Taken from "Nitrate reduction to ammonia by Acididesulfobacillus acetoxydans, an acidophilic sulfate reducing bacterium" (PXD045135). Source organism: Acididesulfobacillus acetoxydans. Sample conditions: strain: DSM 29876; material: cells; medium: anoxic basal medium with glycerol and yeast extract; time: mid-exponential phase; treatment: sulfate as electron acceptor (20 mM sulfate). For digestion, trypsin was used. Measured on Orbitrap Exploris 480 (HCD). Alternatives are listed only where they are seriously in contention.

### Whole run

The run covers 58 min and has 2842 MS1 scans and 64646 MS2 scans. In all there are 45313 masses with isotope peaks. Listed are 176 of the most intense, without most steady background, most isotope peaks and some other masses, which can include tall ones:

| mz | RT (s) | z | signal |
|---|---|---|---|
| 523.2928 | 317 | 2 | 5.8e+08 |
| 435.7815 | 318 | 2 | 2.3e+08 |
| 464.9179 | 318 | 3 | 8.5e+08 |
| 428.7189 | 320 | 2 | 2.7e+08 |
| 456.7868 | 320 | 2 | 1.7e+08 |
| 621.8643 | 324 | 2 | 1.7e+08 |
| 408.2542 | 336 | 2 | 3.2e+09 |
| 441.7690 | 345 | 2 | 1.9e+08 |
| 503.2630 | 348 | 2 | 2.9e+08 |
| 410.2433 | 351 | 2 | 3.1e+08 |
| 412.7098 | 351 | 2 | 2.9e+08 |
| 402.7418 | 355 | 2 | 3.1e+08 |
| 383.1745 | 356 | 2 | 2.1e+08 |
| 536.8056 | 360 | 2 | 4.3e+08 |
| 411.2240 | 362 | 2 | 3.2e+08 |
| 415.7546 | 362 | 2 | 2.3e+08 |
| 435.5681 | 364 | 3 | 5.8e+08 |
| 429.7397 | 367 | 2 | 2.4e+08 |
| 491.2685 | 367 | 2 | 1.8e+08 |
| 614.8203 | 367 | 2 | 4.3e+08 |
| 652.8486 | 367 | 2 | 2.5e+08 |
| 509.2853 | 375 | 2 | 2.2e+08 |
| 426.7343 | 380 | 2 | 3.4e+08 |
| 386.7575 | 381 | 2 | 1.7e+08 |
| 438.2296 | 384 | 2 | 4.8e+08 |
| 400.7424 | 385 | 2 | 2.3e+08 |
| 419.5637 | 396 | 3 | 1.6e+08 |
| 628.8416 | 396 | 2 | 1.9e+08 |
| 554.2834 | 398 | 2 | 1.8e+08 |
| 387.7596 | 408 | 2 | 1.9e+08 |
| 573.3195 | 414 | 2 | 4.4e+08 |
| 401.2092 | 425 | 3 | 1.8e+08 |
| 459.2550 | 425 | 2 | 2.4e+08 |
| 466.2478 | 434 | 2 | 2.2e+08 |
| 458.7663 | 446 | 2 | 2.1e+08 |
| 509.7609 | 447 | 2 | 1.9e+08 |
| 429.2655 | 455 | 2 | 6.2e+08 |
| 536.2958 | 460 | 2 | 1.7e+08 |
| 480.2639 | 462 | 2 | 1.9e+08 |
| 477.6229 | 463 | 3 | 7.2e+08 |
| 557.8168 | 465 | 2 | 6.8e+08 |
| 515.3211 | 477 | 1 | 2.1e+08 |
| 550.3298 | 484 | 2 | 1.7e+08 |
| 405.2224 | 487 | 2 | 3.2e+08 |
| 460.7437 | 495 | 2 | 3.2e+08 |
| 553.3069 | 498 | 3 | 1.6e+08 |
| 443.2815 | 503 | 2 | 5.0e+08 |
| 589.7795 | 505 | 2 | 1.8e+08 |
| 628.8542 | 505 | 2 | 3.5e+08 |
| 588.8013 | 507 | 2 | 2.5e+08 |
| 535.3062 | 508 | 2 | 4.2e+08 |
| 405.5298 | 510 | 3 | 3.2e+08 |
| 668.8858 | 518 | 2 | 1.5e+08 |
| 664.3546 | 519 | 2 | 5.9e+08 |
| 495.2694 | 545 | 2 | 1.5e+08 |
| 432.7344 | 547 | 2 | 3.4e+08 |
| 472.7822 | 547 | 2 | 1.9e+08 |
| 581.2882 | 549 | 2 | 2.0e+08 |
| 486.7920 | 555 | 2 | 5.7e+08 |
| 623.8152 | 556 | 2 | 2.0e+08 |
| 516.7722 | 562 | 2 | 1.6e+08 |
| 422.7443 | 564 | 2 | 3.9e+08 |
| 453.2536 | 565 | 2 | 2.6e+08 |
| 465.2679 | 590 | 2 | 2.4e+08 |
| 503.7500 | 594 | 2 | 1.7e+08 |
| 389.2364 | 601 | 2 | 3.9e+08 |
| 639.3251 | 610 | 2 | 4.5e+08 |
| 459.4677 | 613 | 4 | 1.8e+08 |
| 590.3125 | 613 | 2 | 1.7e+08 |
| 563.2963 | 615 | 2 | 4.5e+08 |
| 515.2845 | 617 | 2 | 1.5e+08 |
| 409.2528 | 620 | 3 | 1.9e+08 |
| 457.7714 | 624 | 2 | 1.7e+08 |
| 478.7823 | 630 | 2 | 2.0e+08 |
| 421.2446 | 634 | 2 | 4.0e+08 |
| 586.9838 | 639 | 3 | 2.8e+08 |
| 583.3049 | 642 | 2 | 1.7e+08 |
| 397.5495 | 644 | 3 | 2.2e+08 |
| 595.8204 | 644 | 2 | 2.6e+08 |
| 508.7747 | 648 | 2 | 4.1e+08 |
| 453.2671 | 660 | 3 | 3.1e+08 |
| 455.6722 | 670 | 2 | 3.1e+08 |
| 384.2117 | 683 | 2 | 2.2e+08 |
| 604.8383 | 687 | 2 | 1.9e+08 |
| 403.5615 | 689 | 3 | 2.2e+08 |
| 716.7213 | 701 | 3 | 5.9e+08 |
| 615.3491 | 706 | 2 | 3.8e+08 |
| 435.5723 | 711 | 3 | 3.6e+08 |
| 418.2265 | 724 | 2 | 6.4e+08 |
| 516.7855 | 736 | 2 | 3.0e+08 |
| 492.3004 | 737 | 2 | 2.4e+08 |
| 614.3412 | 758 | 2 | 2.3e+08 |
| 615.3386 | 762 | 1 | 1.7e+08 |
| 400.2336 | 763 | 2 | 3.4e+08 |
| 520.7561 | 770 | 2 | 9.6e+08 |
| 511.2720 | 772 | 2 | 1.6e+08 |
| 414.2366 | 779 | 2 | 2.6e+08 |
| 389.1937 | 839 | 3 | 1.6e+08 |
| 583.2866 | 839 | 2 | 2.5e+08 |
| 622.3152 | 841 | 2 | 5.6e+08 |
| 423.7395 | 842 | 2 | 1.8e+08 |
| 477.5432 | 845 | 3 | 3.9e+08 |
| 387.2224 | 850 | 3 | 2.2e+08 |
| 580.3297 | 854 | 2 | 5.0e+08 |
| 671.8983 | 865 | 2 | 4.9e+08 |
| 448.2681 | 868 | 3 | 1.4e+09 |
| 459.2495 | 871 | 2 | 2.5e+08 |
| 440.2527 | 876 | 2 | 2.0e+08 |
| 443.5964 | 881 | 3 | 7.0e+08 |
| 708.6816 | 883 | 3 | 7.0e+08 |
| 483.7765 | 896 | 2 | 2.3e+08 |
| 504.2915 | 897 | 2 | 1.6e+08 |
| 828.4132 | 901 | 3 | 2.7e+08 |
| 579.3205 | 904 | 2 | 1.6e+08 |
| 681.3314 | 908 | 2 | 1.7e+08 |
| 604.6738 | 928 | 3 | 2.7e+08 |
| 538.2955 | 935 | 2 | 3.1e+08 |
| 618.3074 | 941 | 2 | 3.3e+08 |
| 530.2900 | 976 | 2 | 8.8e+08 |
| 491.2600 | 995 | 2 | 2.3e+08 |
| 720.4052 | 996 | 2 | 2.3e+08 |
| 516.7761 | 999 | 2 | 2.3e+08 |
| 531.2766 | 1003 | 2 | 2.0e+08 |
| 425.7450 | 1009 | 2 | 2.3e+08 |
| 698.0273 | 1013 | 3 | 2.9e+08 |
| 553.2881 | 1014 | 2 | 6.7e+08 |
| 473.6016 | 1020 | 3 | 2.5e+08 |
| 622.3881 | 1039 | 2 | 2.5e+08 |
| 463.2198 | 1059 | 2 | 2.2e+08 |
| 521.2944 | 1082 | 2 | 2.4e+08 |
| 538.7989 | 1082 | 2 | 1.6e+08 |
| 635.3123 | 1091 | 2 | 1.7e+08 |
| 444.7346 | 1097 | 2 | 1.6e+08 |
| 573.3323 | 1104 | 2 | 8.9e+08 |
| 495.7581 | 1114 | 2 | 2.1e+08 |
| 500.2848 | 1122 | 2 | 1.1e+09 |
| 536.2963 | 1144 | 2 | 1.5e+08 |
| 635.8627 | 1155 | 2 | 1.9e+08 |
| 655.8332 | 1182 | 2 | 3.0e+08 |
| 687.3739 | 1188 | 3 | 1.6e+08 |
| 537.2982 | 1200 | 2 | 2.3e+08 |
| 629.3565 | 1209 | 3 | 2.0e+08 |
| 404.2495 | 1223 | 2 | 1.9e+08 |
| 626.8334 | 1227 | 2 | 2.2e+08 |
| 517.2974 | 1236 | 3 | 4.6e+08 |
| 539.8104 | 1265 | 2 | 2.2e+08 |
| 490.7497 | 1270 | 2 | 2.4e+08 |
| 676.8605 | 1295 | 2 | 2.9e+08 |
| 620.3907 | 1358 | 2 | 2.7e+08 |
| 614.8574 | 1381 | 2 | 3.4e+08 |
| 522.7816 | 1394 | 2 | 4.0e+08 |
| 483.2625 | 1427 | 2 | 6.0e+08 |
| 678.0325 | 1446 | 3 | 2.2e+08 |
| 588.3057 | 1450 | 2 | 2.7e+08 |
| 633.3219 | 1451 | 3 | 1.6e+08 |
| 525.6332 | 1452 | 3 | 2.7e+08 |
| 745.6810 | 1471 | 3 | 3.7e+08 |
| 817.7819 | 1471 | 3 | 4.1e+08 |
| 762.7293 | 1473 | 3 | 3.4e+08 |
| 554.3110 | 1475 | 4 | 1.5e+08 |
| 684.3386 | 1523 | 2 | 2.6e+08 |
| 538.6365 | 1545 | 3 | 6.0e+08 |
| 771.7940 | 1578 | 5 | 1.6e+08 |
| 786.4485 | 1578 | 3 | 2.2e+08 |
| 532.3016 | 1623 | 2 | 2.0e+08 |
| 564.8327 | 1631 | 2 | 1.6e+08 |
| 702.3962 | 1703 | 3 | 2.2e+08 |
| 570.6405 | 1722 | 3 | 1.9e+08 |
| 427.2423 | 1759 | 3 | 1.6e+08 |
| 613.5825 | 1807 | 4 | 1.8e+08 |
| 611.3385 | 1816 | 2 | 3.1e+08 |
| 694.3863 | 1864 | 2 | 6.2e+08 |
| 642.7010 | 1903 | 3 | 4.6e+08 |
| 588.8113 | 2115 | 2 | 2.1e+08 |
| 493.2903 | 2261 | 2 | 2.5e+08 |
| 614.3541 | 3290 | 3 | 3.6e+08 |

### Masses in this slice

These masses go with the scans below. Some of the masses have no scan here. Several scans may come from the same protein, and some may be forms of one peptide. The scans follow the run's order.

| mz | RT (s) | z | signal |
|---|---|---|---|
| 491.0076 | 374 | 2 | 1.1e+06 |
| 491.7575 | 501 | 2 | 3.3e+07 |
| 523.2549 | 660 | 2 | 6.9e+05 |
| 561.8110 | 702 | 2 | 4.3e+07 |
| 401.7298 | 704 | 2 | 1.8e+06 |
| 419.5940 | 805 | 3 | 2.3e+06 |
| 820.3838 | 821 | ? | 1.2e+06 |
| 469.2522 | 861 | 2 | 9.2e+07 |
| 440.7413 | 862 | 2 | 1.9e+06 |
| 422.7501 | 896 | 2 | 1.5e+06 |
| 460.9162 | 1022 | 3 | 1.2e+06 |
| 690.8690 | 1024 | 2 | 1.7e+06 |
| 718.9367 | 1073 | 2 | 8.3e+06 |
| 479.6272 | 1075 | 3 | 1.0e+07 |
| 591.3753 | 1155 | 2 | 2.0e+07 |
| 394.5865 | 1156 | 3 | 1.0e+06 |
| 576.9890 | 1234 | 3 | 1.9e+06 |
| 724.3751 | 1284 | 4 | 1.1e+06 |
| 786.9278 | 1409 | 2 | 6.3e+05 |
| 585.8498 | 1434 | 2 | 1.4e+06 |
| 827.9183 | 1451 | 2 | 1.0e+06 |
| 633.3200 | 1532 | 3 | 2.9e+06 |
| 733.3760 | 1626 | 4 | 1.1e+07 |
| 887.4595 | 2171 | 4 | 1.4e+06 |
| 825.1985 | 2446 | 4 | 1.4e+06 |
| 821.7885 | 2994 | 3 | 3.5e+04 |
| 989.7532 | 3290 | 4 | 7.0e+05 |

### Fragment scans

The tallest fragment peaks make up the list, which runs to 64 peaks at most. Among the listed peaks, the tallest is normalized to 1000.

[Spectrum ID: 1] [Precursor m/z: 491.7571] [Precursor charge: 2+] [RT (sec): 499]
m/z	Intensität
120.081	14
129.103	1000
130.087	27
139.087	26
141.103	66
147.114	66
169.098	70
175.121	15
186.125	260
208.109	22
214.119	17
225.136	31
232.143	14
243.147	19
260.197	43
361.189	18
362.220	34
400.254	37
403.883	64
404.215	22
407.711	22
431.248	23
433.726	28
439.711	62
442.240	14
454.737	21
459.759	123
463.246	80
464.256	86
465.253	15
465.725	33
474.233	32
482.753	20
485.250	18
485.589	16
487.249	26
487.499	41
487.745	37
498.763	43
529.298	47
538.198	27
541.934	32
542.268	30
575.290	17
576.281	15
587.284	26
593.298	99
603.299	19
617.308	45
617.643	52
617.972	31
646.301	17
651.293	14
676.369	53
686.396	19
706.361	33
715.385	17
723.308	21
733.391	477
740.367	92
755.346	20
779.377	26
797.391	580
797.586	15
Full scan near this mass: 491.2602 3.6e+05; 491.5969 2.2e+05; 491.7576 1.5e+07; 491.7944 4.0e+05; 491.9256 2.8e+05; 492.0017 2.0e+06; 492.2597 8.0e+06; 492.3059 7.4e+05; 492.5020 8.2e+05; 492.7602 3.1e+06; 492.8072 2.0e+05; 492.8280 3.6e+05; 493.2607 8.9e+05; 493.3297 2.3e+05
Candidate sequences:
1. GKGFEGM(+15.99)IK (99%)
Assignments: 147.11: y1 +K; 260.20: y2 +I; 464.26: y4 +GM(+15.99); 593.30: y5 +E; 740.37: y6 +F; 797.39: y7 +G; 463.25: y8++ +K; 186.13: b2 +GK; 243.15: b3 +G; 576.28: b6 +FEG; 723.31: b7 +M(+15.99); 129.10: y1-H2O; 130.09: y1-NH3; 400.25: y4-CH4SO; 529.30: y5-CH4SO; 575.29: y5-H2O; 676.37: y6-CH4SO; 733.39: y7-CH4SO; 779.38: y7-H2O; 431.25: y8-CH4SO++; 454.74: y8-NH3++; 169.10: b2-NH3; 225.14: b3-H2O; 459.76: p-CH4SO++; 482.75: p-H2O++; 120.08: imm. F

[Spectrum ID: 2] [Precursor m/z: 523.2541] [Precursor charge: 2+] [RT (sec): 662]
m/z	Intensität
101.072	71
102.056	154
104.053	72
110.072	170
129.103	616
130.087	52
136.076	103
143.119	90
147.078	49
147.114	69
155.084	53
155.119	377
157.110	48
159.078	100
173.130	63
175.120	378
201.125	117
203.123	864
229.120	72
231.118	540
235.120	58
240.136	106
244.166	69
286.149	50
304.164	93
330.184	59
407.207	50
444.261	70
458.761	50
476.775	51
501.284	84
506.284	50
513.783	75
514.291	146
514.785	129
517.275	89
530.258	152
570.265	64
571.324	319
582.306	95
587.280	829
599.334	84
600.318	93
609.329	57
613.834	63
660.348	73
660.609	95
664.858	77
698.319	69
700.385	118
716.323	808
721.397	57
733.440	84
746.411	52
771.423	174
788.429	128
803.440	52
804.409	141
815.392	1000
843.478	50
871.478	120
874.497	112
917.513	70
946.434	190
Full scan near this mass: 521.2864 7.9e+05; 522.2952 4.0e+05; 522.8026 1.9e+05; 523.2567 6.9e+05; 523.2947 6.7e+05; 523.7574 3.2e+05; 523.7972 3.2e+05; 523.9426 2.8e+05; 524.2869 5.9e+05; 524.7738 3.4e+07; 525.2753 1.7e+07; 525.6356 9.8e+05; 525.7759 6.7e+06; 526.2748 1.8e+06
Candidate sequences:
1. VMVEGPEER (99%)
Assignments: 175.12: y1 +R; 304.16: y2 +E; 530.26: y4 +PE; 587.28: y5 +G; 716.32: y6 +E; 815.39: y7 +V; 946.43: y8 +M; 231.12: b2 +VM; 330.18: b3 +V; 157.11: y1-H2O; 286.15: y2-H2O; 698.32: y6-H2O; 203.12: a2; 155.08: internal-GP; 201.13: internal-VE-CO; 229.12: internal-VE; 102.06: imm. E; 104.05: imm. M

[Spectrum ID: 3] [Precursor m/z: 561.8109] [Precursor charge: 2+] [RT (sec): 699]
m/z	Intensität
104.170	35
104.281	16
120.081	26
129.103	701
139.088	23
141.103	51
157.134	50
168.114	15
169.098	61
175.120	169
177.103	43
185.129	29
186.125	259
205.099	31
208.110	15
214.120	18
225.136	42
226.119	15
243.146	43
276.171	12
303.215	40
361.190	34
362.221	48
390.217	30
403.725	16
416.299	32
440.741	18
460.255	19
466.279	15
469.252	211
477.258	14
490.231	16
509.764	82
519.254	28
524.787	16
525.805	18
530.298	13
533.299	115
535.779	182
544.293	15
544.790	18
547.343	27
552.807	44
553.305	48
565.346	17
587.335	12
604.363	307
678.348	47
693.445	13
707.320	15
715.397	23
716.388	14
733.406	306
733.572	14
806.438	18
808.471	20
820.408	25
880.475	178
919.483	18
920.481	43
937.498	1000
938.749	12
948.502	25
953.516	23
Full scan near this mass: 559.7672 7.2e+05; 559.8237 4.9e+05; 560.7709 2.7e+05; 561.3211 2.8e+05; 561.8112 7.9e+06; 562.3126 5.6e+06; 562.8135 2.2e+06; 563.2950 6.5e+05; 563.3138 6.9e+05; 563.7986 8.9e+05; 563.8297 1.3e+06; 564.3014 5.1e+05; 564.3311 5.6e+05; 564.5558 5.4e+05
Against scan 1, this peptide measures about 140.11 Da heavier. Shared peaks include that scan's b2 and b3. Shifted by that mass, divided by the ion's charge: that scan's y4 to 604.36 (y5 here), y5 to 733.41 (y6 here), y6 to 880.48 (y7 here), y7 to 937.50 (y8 here), y8++ to 533.30 (y9++ here).
Candidate sequences:
1. GKGFEGMIKR (99%)
Assignments: 175.12: y1 +R; 303.22: y2 +K; 416.30: y3 +I; 547.34: y4 +M; 604.36: y5 +G; 733.41: y6 +E; 880.48: y7 +F; 440.74: y7++; 937.50: y8 +G; 469.25: y8++; 533.30: y9++ +K; 186.13: b2 +GK; 243.15: b3 +G; 390.22: b4 +F; 519.25: b5 +E; 707.32: b7 +GM; 820.41: b8 +I; 948.50: b9 +K; 587.34: y5-NH3; 715.40: y6-H2O; 919.48: y8-H2O; 524.79: y9-NH3++; 168.11: b2-H2O; 169.10: b2-NH3; 225.14: b3-H2O; 226.12: b3-NH3; 362.22: a4; 552.81: p-H2O++; 177.10: internal-GF-CO; 205.10: internal-GF; 120.08: imm. F; 553.31: p-H2O++ M+1

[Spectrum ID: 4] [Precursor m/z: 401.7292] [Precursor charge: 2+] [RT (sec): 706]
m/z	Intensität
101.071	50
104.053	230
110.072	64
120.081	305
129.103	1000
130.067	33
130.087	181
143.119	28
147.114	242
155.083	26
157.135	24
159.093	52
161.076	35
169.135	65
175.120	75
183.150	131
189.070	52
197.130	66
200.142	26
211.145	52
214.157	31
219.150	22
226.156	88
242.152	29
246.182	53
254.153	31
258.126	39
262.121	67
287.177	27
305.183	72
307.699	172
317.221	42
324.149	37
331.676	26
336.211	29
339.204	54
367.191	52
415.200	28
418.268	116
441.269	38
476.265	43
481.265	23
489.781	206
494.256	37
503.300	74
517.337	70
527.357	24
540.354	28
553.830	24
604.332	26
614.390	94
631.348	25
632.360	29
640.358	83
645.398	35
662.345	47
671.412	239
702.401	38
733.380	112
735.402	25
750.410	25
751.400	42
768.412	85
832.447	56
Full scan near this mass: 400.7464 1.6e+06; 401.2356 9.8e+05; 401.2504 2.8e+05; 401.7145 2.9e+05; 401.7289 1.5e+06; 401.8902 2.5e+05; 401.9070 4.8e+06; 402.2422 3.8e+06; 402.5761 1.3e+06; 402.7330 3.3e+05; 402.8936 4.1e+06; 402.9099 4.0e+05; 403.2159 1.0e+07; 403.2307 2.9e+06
Candidate sequences:
1. MGPVISAK (99%)
Assignments: 147.11: y1 +K; 305.18: y3 +SA; 418.27: y4 +I; 517.34: y5 +V; 614.39: y6 +P; 307.70: y6++; 671.41: y7 +G; 336.21: y7++; 189.07: b2 +MG; 129.10: y1-H2O; 130.09: y1-NH3; 200.14: y2-H2O; 161.08: a2; 258.13: a3; 254.15: internal-GPV; 104.05: imm. M

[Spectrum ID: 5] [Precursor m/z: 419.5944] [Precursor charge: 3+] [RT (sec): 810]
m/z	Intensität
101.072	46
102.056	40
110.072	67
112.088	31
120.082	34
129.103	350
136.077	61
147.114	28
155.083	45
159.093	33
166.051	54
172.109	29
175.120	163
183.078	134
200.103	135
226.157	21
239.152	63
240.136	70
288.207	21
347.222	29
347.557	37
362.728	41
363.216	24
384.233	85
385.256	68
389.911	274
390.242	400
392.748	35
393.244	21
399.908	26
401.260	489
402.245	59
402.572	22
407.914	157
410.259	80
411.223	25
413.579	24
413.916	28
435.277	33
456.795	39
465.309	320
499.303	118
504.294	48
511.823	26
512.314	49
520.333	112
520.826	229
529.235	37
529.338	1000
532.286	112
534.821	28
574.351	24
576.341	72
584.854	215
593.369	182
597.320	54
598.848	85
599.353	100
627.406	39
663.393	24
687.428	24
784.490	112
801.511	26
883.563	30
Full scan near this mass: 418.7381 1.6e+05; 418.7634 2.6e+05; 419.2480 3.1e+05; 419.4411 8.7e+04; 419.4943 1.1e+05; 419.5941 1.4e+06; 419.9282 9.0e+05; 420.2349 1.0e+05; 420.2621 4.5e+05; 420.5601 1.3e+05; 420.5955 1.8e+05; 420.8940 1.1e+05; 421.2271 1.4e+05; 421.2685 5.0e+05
Candidate sequences:
1. AQQKPLRFLR (99%)
Assignments: 175.12: y1 +R; 288.21: y2 +L; 435.28: y3 +F; 801.51: y6 +PLR; 401.26: y6++; 465.31: y7++ +K; 529.34: y8++ +Q; 593.37: y9++ +Q; 200.10: b2 +AQ; 574.35: y4-NH3; 687.43: y5-NH3; 784.49: y6-NH3; 392.75: y6-NH3++; 456.80: y7-NH3++; 520.83: y8-NH3++; 584.85: y9-NH3++; 183.08: b2-NH3; 172.11: a2; 413.92: p-NH3+++; 226.16: internal-KP; 627.41: internal-PLRFL; 101.07: imm. Q; 112.09: imm. R-NH3; 120.08: imm. F

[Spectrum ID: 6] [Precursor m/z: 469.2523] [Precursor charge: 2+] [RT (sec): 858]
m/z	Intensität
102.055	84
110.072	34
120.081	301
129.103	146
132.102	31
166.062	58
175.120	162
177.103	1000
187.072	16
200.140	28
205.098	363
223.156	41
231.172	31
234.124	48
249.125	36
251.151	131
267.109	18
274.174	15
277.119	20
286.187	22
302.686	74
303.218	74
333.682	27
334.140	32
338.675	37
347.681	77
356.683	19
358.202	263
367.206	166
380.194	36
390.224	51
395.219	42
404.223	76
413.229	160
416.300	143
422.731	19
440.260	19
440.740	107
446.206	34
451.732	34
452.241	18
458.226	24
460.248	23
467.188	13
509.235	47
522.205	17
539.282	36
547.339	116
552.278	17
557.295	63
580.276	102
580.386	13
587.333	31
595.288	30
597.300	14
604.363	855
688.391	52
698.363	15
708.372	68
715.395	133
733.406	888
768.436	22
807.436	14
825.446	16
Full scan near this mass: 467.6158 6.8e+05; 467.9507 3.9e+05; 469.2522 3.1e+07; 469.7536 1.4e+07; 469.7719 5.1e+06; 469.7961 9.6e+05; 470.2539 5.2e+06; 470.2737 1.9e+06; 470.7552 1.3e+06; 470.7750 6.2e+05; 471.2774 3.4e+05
Relative to scan 3, this peptide measures about 185.12 Da lighter. Recurring here: that scan's y1, y2, y3, y4, y5, y6 and y7++. Shifted by that mass: that scan's b4 to 205.10 (b2 here), b5 to 334.14 (b3 here), b7 to 522.21 (b5 here).
Candidate sequences:
1. GFEGMIKR (99%)
Assignments: 175.12: y1 +R; 303.22: y2 +K; 416.30: y3 +I; 547.34: y4 +M; 274.17: y4++; 604.36: y5 +G; 302.69: y5++; 733.41: y6 +E; 367.21: y6++; 440.74: y7++ +F; 205.10: b2 +GF; 334.14: b3 +E; 522.21: b5 +GM; 286.19: y2-NH3; 587.33: y5-NH3; 715.40: y6-H2O; 358.20: y6-H2O++; 177.10: a2; 460.25: p-H2O++; 187.07: internal-EG; 249.13: internal-FE-CO; 277.12: internal-FE; 102.06: imm. E; 120.08: imm. F

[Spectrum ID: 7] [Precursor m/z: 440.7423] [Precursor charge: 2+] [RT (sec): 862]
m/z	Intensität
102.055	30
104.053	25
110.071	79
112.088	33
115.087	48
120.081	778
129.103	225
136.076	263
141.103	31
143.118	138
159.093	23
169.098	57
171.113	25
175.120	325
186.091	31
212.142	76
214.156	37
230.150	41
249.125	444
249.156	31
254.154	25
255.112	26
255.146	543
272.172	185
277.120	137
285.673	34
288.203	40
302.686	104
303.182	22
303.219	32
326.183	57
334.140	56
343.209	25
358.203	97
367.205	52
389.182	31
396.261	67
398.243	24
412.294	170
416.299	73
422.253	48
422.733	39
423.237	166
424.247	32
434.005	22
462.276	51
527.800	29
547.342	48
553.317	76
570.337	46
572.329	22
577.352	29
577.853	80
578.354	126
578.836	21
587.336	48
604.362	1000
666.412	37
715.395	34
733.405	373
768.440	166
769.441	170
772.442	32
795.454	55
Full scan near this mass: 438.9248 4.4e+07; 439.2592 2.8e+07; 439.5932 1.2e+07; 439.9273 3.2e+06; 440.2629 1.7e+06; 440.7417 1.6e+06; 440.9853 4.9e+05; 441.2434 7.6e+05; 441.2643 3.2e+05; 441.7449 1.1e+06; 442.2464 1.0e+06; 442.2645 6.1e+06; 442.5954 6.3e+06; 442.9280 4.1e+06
Against scan 6, the neutral mass is about 57.02 Da lighter. The two peak together, so the shorter may have broken off the longer in the ion source. The peaks in common include scan 6's y1, y2, y3, y4, y5, y5++, y6 and y6++. Shifted by that mass: scan 6's b3 to 277.12 (b2 here).
Candidate sequences:
1. FEGMIKR (99%)
Assignments: 175.12: y1 +R; 303.22: y2 +K; 416.30: y3 +I; 547.34: y4 +M; 604.36: y5 +G; 302.69: y5++; 733.41: y6 +E; 367.21: y6++; 277.12: b2 +FE; 334.14: b3 +G; 587.34: y5-NH3; 715.40: y6-H2O; 358.20: y6-H2O++; 249.13: a2; 102.06: imm. E; 104.05: imm. M; 112.09: imm. R-NH3; 120.08: imm. F

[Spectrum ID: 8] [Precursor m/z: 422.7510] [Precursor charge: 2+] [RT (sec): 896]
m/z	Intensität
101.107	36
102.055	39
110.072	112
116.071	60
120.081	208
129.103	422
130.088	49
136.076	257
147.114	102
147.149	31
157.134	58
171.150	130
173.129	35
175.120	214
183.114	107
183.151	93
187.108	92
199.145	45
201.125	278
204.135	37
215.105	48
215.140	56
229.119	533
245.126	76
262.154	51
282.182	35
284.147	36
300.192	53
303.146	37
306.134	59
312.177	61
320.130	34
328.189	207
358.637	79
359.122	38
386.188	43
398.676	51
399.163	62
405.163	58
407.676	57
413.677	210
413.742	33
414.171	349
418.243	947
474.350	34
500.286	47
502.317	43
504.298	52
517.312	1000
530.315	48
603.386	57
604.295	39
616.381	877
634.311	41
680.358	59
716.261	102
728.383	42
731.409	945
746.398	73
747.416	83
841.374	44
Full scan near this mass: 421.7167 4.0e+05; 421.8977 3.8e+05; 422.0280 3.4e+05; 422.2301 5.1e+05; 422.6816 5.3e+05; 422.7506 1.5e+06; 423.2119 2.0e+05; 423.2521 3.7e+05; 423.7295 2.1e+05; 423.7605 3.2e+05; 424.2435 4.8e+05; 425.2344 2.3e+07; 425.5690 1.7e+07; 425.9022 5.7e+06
Candidate sequences:
1. IDVVGVSR (99%)
Assignments: 175.12: y1 +R; 262.15: y2 +S; 418.24: y4 +GV; 517.31: y5 +V; 616.38: y6 +V; 731.41: y7 +D; 229.12: b2 +ID; 328.19: b3 +V; 245.13: y2-NH3; 500.29: y5-NH3; 201.13: a2; 300.19: a3; 413.74: p-H2O++; 171.15: internal-VV-CO; 187.11: internal-VS; 199.15: internal-VV; 215.11: internal-DV

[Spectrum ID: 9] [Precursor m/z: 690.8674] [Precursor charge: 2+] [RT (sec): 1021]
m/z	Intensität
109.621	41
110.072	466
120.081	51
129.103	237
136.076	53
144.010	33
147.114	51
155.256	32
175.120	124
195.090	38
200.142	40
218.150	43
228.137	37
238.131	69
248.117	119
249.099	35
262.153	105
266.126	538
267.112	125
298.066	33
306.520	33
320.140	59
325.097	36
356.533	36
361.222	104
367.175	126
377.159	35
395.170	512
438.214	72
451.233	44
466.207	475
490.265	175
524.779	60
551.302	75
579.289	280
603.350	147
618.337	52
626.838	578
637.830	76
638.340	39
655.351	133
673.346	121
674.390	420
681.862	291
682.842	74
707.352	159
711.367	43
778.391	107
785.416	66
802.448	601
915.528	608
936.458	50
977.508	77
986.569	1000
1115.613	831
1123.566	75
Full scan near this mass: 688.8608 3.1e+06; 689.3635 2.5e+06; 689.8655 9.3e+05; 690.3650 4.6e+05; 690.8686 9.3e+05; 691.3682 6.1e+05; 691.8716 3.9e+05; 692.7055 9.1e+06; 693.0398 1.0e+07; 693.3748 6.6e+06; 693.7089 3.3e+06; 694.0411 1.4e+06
Candidate sequences:
1. AGHEALQALEVSR (99%)
Assignments: 175.12: y1 +R; 262.15: y2 +S; 361.22: y3 +V; 490.27: y4 +E; 603.35: y5 +L; 674.39: y6 +A; 802.45: y7 +Q; 915.53: y8 +L; 986.57: y9 +A; 1115.61: y10 +E; 626.84: y11++ +H; 655.35: y12++ +G; 266.13: b3 +AGH; 395.17: b4 +E; 466.21: b5 +A; 579.29: b6 +L; 707.35: b7 +Q; 778.39: b8 +A; 785.42: y7-NH3; 248.12: b3-H2O; 377.16: b4-H2O; 238.13: a3; 367.18: a4; 438.21: a5; 681.86: p-H2O++; 195.09: internal-GH; 249.10: internal-HE-H2O; 267.11: internal-HE; 451.23: internal-HEAL; 110.07: imm. H

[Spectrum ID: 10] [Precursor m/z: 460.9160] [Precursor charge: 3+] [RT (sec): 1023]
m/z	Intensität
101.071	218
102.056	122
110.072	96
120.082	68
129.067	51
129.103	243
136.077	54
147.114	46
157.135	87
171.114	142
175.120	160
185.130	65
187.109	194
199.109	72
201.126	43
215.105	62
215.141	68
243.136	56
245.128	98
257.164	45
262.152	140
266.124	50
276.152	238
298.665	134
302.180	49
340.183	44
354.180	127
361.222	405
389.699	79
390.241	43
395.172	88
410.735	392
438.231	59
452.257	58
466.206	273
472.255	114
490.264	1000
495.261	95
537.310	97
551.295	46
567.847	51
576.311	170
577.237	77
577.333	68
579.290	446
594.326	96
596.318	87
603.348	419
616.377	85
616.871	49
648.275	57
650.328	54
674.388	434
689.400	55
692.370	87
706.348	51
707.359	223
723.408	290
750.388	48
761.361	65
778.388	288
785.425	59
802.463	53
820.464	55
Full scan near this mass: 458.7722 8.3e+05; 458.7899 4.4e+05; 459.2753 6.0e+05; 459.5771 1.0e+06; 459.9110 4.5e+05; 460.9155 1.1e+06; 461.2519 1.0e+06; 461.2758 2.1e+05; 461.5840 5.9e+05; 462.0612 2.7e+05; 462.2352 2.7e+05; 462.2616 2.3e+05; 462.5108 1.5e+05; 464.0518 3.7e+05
Same neutral mass as scan 9, at another charge and at about the same time. Recurring here: scan 9's b8, y1, y2, y3, y4, y5, y6 and y7.
Candidate sequences:
1. AGHEALQALEVSR (99%)
Assignments: 175.12: y1 +R; 262.15: y2 +S; 361.22: y3 +V; 490.26: y4 +E; 603.35: y5 +L; 302.18: y5++; 674.39: y6 +A; 802.46: y7 +Q; 129.07: b2 +AG; 266.12: b3 +H; 395.17: b4 +E; 466.21: b5 +A; 579.29: b6 +L; 707.36: b7 +Q; 354.18: b7++; 778.39: b8 +A; 389.70: b8++; 245.13: y2-NH3; 472.26: y4-H2O; 785.43: y7-NH3; 761.36: b8-NH3; 551.30: b11-H2O++; 101.07: a2; 157.14: internal-AL-CO; 185.13: internal-AL; 187.11: internal-VS; 215.14: internal-LE-CO; 243.14: internal-LE; 102.06: imm. E; 110.07: imm. H

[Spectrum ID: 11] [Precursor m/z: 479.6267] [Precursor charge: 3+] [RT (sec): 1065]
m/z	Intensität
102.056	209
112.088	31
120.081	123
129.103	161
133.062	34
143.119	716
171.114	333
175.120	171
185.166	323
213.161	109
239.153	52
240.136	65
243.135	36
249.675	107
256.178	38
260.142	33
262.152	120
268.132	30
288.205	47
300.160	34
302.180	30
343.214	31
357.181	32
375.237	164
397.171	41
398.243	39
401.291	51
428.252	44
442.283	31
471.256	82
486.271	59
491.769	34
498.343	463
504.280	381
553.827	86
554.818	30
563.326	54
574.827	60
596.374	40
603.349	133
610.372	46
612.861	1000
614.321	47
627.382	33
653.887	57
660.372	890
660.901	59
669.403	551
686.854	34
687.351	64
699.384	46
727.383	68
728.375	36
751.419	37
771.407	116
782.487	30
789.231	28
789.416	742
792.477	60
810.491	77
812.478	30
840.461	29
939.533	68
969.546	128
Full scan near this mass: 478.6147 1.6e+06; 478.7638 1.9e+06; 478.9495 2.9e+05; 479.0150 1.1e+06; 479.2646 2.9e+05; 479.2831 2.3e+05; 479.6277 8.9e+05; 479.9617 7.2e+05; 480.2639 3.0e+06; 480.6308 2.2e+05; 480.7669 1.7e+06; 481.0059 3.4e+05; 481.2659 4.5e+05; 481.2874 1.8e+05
Candidate sequences:
1. VLVRPSGTEPLIR (99%)
Assignments: 175.12: y1 +R; 288.21: y2 +I; 401.29: y3 +L; 498.34: y4 +P; 249.68: y4++; 627.38: y5 +E; 969.55: y9; 563.33: y10++ +R; 612.86: y11++ +V; 669.40: y12++ +L; 213.16: b2 +VL; 810.49: b8; 939.53: b9 +E; 554.82: y10-NH3++; 792.48: b8-H2O; 185.17: a2; 102.06: imm. E; 112.09: imm. R-NH3
Likely co-fragmented peptide: GLEGVELSR/2 at m/z 480.26, with 171.11: b2; 262.15: y2; 300.16: b3; 357.18: b4; 375.24: y3; 504.28: y4; 603.35: y5; 660.37: y6; 789.42: y7

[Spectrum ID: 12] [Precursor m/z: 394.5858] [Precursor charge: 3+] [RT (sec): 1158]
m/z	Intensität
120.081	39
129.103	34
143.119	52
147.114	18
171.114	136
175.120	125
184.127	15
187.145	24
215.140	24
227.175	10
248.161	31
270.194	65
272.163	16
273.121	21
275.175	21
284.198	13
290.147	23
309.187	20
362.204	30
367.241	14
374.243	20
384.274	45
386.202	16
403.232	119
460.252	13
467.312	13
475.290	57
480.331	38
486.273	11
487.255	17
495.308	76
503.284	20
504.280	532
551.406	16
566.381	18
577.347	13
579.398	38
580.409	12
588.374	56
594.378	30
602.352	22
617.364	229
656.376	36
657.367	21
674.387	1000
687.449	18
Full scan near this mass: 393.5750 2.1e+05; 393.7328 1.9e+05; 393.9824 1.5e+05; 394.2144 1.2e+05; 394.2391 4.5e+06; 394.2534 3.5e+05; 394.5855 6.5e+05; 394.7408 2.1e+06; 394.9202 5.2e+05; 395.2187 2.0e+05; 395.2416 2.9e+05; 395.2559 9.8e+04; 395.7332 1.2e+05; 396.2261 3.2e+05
Candidate sequences:
1. RLPQVLLNTK (99%)
Assignments: 147.11: y1 +K; 248.16: y2 +T; 362.20: y3 +N; 475.29: y4 +L; 588.37: y5 +L; 687.45: y6 +V; 270.19: b2 +RL; 367.24: b3 +P; 184.13: b3++; 495.31: b4 +Q; 594.38: b5 +V; 129.10: y1-H2O; 175.12: b3-H2O++; 577.35: b5-NH3; 467.31: a4; 566.38: a5
Likely co-fragmented peptide: LRPLVVEVGAK/3 at m/z 394.25, with 275.18: y3; 374.24: y4; 480.33: b4; 503.28: y5; 579.40: b5; 602.35: y6

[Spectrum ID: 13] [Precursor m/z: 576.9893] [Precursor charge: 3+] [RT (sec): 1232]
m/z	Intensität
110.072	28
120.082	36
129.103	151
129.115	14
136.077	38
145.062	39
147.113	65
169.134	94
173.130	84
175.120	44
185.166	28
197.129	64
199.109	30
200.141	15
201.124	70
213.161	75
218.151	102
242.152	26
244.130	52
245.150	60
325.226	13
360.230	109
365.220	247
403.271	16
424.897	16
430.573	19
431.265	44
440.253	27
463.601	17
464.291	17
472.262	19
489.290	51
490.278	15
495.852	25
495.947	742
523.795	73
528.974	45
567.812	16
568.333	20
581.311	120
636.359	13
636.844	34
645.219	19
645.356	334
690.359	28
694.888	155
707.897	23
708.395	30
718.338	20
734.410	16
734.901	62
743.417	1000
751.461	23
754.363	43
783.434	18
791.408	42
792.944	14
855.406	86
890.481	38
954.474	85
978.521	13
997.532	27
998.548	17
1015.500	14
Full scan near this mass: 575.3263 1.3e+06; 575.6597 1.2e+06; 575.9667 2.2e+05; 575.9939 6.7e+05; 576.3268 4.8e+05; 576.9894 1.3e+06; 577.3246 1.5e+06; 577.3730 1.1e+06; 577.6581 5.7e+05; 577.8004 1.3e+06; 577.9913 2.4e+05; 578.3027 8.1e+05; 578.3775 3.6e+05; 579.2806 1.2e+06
Candidate sequences:
1. SGVPVKDVLVMDASRR (99%)
Assignments: 175.12: y1 +R; 489.29: y4 +ASR; 245.15: y4++; 523.80: y9++; 581.31: y10++ +D; 645.36: y11++ +K; 694.89: y12++ +V; 743.42: y13++ +P; 495.95: y13+++; 792.94: y14++ +V; 528.97: y14+++; 145.06: b2 +SG; 244.13: b3 +V; 440.25: b5 +PV; 472.26: y4-NH3; 718.34: y6-NH3; 636.36: y11-H2O++; 636.84: y11-NH3++; 734.41: y13-H2O++; 734.90: y13-NH3++; 169.13: internal-VP-CO; 185.17: internal-VL-CO; 197.13: internal-VP; 213.16: internal-VL; 325.23: internal-PVK; 129.12: imm. R

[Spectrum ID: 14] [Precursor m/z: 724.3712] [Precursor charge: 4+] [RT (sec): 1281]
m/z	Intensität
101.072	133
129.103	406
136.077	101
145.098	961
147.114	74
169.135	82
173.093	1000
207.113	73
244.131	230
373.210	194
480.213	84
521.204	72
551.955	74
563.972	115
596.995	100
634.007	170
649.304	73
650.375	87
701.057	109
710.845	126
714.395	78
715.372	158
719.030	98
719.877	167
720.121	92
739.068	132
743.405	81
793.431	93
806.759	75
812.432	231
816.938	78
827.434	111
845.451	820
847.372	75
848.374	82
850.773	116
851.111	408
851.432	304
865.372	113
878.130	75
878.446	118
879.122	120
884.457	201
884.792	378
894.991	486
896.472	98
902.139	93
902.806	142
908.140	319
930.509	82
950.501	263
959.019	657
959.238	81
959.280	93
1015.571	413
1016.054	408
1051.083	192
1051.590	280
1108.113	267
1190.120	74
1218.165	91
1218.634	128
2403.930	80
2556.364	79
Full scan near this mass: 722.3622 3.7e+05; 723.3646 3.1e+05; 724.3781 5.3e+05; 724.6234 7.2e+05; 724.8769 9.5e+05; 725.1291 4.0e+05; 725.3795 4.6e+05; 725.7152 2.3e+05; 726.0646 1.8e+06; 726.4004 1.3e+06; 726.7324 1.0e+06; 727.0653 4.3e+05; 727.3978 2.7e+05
Candidate sequences:
1. TAATDGYNAIQVGFGEKRESLANKPEK (90%)
Assignments: 147.11: y1 +K; 373.21: y3 +PE; 650.38: y11++; 743.41: y13++ +GE; 816.94: y14++ +F; 845.45: y15++ +G; 563.97: y15+++; 894.99: y16++ +V; 597.00: y16+++; 959.02: y17++ +Q; 1015.57: y18++ +I; 1051.08: y19++ +A; 701.06: y19+++; 1108.11: y20++ +N; 739.07: y20+++; 793.43: y21+++ +Y; 812.43: y22+++ +G; 850.77: y23+++ +D; 884.46: y24+++ +T; 908.14: y25+++ +A; 173.09: b2 +TA; 244.13: b3 +A; 865.37: b9; 129.10: y1-H2O; 950.50: y17-NH3++; 847.37: b9-H2O; 145.10: a2; 719.88: p-H2O++++; 720.12: p-NH3++++; 101.07: imm. Q; 136.08: imm. Y; 884.79: y24+++ M+1; 1051.59: y19++ M+1

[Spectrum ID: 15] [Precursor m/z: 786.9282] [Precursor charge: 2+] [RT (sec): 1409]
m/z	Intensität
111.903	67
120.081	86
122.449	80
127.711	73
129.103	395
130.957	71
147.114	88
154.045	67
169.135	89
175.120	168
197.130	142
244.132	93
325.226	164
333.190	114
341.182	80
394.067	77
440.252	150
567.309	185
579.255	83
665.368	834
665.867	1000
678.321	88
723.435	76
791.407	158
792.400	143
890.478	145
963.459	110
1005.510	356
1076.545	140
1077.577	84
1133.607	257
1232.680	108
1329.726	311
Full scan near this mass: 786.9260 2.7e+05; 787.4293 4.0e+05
Against scan 13, this peptide measures about 156.10 Da lighter. Shared peaks include scan 13's b3, b5 and y1. Shifted by that mass, divided by the ion's charge: that scan's y4 to 333.19 (y3 here), y11++ to 567.31 (y10++ here), y13++ to 665.37 (y12++ here).
Candidate sequences:
1. SGVPVKDVLVMDASR (99%)
Assignments: 175.12: y1 +R; 333.19: y3 +AS; 579.26: y5 +MD; 678.32: y6 +V; 791.41: y7 +L; 890.48: y8 +V; 1005.51: y9 +D; 1133.61: y10 +K; 567.31: y10++; 1232.68: y11 +V; 1329.73: y12 +P; 665.37: y12++; 244.13: b3 +SGV; 341.18: b4 +P; 440.25: b5 +V; 169.14: internal-VP-CO; 197.13: internal-VP; 325.23: internal-PVK; 665.87: y12++ M+1

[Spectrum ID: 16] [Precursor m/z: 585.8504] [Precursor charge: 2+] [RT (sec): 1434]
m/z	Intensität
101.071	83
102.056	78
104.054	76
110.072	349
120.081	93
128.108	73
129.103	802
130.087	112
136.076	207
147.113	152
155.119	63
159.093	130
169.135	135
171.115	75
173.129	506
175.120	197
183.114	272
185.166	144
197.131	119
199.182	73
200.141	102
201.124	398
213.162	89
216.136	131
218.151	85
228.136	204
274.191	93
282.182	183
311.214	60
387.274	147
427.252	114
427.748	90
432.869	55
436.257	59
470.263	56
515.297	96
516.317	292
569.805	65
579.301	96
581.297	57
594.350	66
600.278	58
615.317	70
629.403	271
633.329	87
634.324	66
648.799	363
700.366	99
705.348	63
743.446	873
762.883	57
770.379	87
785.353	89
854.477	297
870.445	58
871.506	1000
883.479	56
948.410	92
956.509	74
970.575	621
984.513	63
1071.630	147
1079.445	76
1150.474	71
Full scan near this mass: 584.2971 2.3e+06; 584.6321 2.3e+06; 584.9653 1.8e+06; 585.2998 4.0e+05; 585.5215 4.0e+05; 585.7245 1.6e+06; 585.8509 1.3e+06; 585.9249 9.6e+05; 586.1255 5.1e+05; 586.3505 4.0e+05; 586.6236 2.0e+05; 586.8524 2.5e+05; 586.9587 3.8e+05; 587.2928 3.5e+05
Candidate sequences:
1. VTVQNLEIVR (99%)
Assignments: 175.12: y1 +R; 274.19: y2 +V; 387.27: y3 +I; 516.32: y4 +E; 629.40: y5 +L; 743.45: y6 +N; 871.51: y7 +Q; 436.26: y7++; 970.58: y8 +V; 1071.63: y9 +T; 201.12: b2 +VT; 854.48: y7-NH3; 427.25: y7-H2O++; 427.75: y7-NH3++; 183.11: b2-H2O; 282.18: b3-H2O; 173.13: a2; 185.17: internal-IV-CO; 200.14: internal-VQ-CO; 213.16: internal-IV; 228.14: internal-VQ; 470.26: internal-NLEI; 101.07: imm. Q; 102.06: imm. E

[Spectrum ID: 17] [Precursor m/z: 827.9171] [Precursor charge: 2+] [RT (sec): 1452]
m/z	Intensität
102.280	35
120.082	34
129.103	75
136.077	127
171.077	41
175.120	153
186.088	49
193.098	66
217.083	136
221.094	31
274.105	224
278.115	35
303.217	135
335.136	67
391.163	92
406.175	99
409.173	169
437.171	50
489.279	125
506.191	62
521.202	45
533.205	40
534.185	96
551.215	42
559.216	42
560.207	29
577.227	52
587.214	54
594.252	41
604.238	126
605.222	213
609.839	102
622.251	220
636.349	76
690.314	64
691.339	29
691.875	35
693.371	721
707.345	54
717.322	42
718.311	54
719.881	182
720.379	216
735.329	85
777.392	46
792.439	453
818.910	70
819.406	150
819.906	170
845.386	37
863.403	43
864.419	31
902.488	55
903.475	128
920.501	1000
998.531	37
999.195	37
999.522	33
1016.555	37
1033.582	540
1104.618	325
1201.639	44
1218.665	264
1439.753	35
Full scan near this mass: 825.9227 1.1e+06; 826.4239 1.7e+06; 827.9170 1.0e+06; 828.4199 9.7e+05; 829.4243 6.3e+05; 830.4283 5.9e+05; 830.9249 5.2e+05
Candidate sequences:
1. TDGYNAIQVGFGEKR (99%)
Assignments: 175.12: y1 +R; 303.22: y2 +K; 489.28: y4 +GE; 636.35: y5 +F; 693.37: y6 +G; 792.44: y7 +V; 920.50: y8 +Q; 1033.58: y9 +I; 1104.62: y10 +A; 1218.67: y11 +N; 609.84: y11++; 719.88: y13++ +GY; 777.39: y14++ +D; 217.08: b2 +TD; 274.11: b3 +G; 437.17: b4 +Y; 551.22: b5 +N; 622.25: b6 +A; 735.33: b7 +I; 863.40: b8 +Q; 902.49: y8-H2O; 903.48: y8-NH3; 1016.56: y9-NH3; 1201.64: y11-NH3; 533.21: b5-H2O; 534.19: b5-NH3; 604.24: b6-H2O; 605.22: b6-NH3; 717.32: b7-H2O; 718.31: b7-NH3; 845.39: b8-H2O; 409.17: a4; 594.25: a6; 707.35: a7; 818.91: p-H2O++; 819.41: p-NH3++; 186.09: internal-NA; 193.10: internal-GY-CO; 221.09: internal-GY; 278.12: internal-YN; 335.14: internal-GYN; 391.16: internal-GFGE; 406.18: internal-GYNA; 120.08: imm. F; 136.08: imm. Y; 720.38: y13++ M+1; 819.91: p-NH3++ M+1

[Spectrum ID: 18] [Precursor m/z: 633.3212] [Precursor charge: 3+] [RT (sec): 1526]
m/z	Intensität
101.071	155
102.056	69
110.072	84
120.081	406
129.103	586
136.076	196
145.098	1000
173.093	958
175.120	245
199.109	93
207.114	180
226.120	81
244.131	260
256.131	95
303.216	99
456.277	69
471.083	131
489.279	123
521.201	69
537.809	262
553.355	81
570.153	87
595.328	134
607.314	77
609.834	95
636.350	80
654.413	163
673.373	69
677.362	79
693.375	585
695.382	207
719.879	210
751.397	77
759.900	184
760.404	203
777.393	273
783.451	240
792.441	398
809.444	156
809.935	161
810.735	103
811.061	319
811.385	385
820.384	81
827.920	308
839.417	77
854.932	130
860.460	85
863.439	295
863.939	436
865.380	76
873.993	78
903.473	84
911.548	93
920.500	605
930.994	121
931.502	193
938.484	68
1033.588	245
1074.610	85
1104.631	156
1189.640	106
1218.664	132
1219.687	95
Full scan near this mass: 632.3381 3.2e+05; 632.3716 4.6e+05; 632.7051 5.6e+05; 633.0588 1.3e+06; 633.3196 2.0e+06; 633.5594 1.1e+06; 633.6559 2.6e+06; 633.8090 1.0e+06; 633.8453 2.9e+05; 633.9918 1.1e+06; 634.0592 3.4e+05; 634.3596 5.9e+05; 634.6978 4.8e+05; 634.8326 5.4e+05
Relative to scan 17, this peptide measures about 243.12 Da heavier. Shared peaks include scan 17's y7, y8, y9, y10, y11, y11++, y13++ and y14++. Moved by the same mass: that scan's b6 to 865.38 (b9 here).
Candidate sequences:
1. TAATDGYNAIQVGFGEKR (99%)
Assignments: 175.12: y1 +R; 303.22: y2 +K; 489.28: y4 +GE; 636.35: y5 +F; 693.38: y6 +G; 792.44: y7 +V; 920.50: y8 +Q; 1033.59: y9 +I; 1104.63: y10 +A; 1218.66: y11 +N; 609.83: y11++; 719.88: y13++ +GY; 777.39: y14++ +D; 827.92: y15++ +T; 863.44: y16++ +A; 173.09: b2 +TA; 244.13: b3 +A; 865.38: b9; 903.47: y8-NH3; 854.93: y16-NH3++; 226.12: b3-H2O; 145.10: a2; 101.07: imm. Q; 102.06: imm. E; 120.08: imm. F; 136.08: imm. Y; 863.94: y16++ M+1

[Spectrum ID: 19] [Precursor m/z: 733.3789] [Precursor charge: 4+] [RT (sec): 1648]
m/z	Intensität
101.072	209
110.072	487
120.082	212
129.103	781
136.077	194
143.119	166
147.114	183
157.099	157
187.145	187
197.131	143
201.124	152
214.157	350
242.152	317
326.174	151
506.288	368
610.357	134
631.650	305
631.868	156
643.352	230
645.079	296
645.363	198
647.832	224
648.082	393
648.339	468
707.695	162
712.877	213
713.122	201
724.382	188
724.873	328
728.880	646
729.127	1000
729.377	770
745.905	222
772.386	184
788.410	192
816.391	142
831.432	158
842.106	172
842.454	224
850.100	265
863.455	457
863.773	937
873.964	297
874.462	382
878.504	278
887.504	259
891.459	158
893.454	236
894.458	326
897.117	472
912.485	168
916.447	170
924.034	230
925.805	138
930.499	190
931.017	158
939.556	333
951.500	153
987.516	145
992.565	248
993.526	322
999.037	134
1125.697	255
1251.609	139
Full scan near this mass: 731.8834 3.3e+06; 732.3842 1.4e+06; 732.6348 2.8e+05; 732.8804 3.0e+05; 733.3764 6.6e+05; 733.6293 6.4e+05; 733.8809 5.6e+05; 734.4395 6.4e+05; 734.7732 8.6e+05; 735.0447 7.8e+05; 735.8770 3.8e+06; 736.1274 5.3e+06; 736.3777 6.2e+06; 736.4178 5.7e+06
Candidate sequences:
1. QLTPEM(+15.99)AFHLGQAGAYVLSKEHPHPR (90%)
Assignments: 506.29: y4; 643.35: y5 +H; 772.39: y6 +E; 987.52: y8 +SK; 745.91: y13++; 873.96: y16++ +GQA; 930.50: y17++ +L; 999.04: y18++ +H; 863.46: y23+++; 647.83: y23++++; 897.12: y24+++ +T; 242.15: b2 +QL; 326.17: b3-NH3; 916.45: b8-H2O; 101.07: a1; 214.16: a2; 728.88: p-H2O++++; 729.13: p-NH3++++; 110.07: imm. H; 120.08: imm. F; 136.08: imm. Y; 648.08: y23++++ M+1; 729.38: p-NH3++++ M+1; 874.46: y16++ M+1

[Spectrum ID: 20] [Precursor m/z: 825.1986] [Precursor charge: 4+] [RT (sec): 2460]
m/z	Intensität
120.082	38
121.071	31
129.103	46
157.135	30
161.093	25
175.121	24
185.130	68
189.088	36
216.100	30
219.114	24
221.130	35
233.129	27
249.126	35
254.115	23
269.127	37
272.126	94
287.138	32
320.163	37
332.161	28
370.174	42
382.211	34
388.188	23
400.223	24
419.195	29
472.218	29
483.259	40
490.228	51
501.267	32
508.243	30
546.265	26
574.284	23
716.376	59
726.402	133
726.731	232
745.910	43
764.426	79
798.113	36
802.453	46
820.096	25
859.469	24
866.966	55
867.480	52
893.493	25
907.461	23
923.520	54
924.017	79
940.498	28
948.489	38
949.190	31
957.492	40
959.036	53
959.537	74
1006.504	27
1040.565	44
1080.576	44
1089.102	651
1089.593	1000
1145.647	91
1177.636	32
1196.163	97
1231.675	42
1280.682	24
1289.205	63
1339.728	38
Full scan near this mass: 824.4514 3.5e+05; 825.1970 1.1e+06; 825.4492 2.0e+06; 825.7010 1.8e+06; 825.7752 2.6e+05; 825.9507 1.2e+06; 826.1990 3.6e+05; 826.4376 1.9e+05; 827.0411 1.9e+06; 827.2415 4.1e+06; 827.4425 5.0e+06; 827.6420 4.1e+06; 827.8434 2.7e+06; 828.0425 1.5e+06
Candidate sequences:
1. TSTFALTNATLPYALELANKGYLKAVQENR (99%)
Assignments: 175.12: y1 +R; 546.27: y4 +QEN; 716.38: y6 +AV; 1177.64: y10; 745.91: y13++ +ANK; 802.45: y14++ +L; 866.97: y15++ +E; 923.52: y16++ +L; 959.04: y17++ +A; 1040.57: y18++ +Y; 1089.10: y19++ +P; 726.40: y19+++; 1145.65: y20++ +L; 1196.16: y21++ +T; 1231.68: y22++ +A; 859.47: y23+++ +N; 189.09: b2 +TS; 508.24: b5 +TFA; 907.46: b9; 1089.59: b21++; 272.13: b3-H2O; 419.20: b4-H2O; 490.23: b5-H2O; 1080.58: b21-H2O++; 161.09: a2; 157.14: internal-AL-CO; 185.13: internal-AL; 216.10: internal-TN; 219.11: internal-FA; 221.13: internal-TF-CO; 249.13: internal-TF; 269.13: internal-TNA-H2O; 287.14: internal-TNA; 320.16: internal-TFA; 332.16: internal-PYA; 388.19: internal-TNAT; 400.22: internal-ALTN; 120.08: imm. F; 726.73: y19+++ M+1; 924.02: y16++ M+1; 959.54: y17++ M+1

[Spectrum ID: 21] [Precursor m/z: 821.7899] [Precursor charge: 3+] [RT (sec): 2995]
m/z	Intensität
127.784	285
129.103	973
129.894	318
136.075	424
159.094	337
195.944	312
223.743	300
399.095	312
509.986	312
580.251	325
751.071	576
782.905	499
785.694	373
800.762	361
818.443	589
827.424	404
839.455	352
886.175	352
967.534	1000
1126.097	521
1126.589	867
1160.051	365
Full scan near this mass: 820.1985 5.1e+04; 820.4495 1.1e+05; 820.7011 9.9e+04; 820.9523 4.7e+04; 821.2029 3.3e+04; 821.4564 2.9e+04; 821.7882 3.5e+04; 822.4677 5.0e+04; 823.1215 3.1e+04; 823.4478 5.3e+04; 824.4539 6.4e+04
Candidate sequences: unassigned

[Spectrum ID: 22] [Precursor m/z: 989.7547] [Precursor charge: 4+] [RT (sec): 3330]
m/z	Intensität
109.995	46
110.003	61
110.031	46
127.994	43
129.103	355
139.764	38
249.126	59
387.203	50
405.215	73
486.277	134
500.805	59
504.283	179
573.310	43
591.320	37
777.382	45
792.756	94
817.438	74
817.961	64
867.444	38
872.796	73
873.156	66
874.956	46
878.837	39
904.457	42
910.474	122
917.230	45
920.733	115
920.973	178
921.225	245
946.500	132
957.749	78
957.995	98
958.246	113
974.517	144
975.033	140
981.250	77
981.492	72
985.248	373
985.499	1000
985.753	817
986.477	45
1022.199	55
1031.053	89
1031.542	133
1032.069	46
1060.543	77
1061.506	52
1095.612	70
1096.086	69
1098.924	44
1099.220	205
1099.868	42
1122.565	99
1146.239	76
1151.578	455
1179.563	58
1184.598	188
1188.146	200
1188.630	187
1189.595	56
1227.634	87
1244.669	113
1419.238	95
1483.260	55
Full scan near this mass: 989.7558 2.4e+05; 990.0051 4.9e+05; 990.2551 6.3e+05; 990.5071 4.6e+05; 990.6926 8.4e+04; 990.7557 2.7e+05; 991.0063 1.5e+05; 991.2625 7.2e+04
Candidate sequences:
1. EFKVSADDVEGYQLGQEIKADVFQSGDRIDVVGVSR (90%)
Assignments: 500.81: y9++; 817.44: y15++; 874.96: y16++ +D; 910.47: y17++ +A; 974.52: y18++ +K; 1031.05: y19++ +I; 1244.67: y23++; 872.80: y24+++ +Q; 1483.26: y27++ +EGY; 1022.20: y28+++ +V; 1060.54: y29+++ +D; 1122.57: y31+++ +AD; 1151.58: y32+++ +S; 1184.60: y33+++ +V; 405.22: b3 +EFK; 504.28: b4 +V; 591.32: b5 +S; 777.38: b7 +AD; 387.20: b3-H2O; 486.28: b4-H2O; 573.31: b5-H2O; 249.13: a2; 985.25: p-H2O++++; 985.50: p-NH3++++; 985.75: p-NH3++++ M+1

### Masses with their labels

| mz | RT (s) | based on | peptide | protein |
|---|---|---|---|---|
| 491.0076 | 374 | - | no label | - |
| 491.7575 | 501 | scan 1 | GKGFEGM(+15.99)IK | rplC |
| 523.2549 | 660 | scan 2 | VMVEGPEER | glmM |
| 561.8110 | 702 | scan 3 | GKGFEGMIKR | rplC |
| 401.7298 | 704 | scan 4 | MGPVISAK | FmdE, Molybdenum formylmethanofuran dehydrogenase operon (A0A8S0WGW3) |
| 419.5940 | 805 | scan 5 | AQQKPLRFLR | rplC |
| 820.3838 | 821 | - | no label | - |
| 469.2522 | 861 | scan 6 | GFEGMIKR | rplC |
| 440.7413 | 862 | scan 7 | FEGMIKR | rplC |
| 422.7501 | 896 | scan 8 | IDVVGVSR | rplC |
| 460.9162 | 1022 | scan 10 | AGHEALQALEVSR | FmdE, Molybdenum formylmethanofuran dehydrogenase operon (A0A8S0WGW3) |
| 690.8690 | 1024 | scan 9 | AGHEALQALEVSR | FmdE, Molybdenum formylmethanofuran dehydrogenase operon (A0A8S0WGW3) |
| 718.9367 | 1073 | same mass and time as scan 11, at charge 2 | VLVRPSGTEPLIR | glmM |
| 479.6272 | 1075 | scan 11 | VLVRPSGTEPLIR | glmM |
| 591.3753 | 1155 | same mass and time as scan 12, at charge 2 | RLPQVLLNTK | glmM |
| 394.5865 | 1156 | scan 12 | RLPQVLLNTK | glmM |
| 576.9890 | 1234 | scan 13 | SGVPVKDVLVMDASRR | Ste24 endopeptidase (A0A8S0W831) |
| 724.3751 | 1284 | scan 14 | TAATDGYNAIQVGFGEKRESLANKPEK | rplC |
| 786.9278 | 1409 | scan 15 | SGVPVKDVLVMDASR | Ste24 endopeptidase (A0A8S0W831) |
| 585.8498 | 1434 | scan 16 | VTVQNLEIVR | rplC |
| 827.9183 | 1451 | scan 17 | TDGYNAIQVGFGEKR | rplC |
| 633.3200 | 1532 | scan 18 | TAATDGYNAIQVGFGEKR | rplC |
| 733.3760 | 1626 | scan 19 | QLTPEM(+15.99)AFHLGQAGAYVLSKEHPHPR | glmM |
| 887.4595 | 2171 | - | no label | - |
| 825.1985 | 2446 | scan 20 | TSTFALTNATLPYALELANKGYLKAVQENR | Alanine dehydrogenase (A0A8S0WGR0) |
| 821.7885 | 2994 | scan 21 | no label | - |
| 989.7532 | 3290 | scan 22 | EFKVSADDVEGYQLGQEIKADVFQSGDRIDVVGVSR | rplC |

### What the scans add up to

- Scans 1, 3, 5, 6, 7, 8, 14, 16, 17, 18 and 22: 11 peptides of Large ribosomal subunit protein uL3 (rplC, A0A8S0WWA4). These scans cover residues 40-66, 72-127 and 171-180 of its 214 residues.
- Scans 2, 11, 12 and 19: 4 peptides of Phosphoglucosamine mutase (glmM, A0A8S0WEQ4). These scans cover residues 17-42, 367-376 and 406-427 of its 449 residues.
- Scans 4, 9 and 10: 2 peptides of FmdE, Molybdenum formylmethanofuran dehydrogenase operon (DEACI_1996, A0A8S0WGW3). These scans cover residues 1-8 and 30-42 of its 212 residues.
- Scans 13 and 15: 2 peptides of Ste24 endopeptidase (DEACI_2096, A0A8S0W831). These scans cover residues 224-239 of its 409 residues.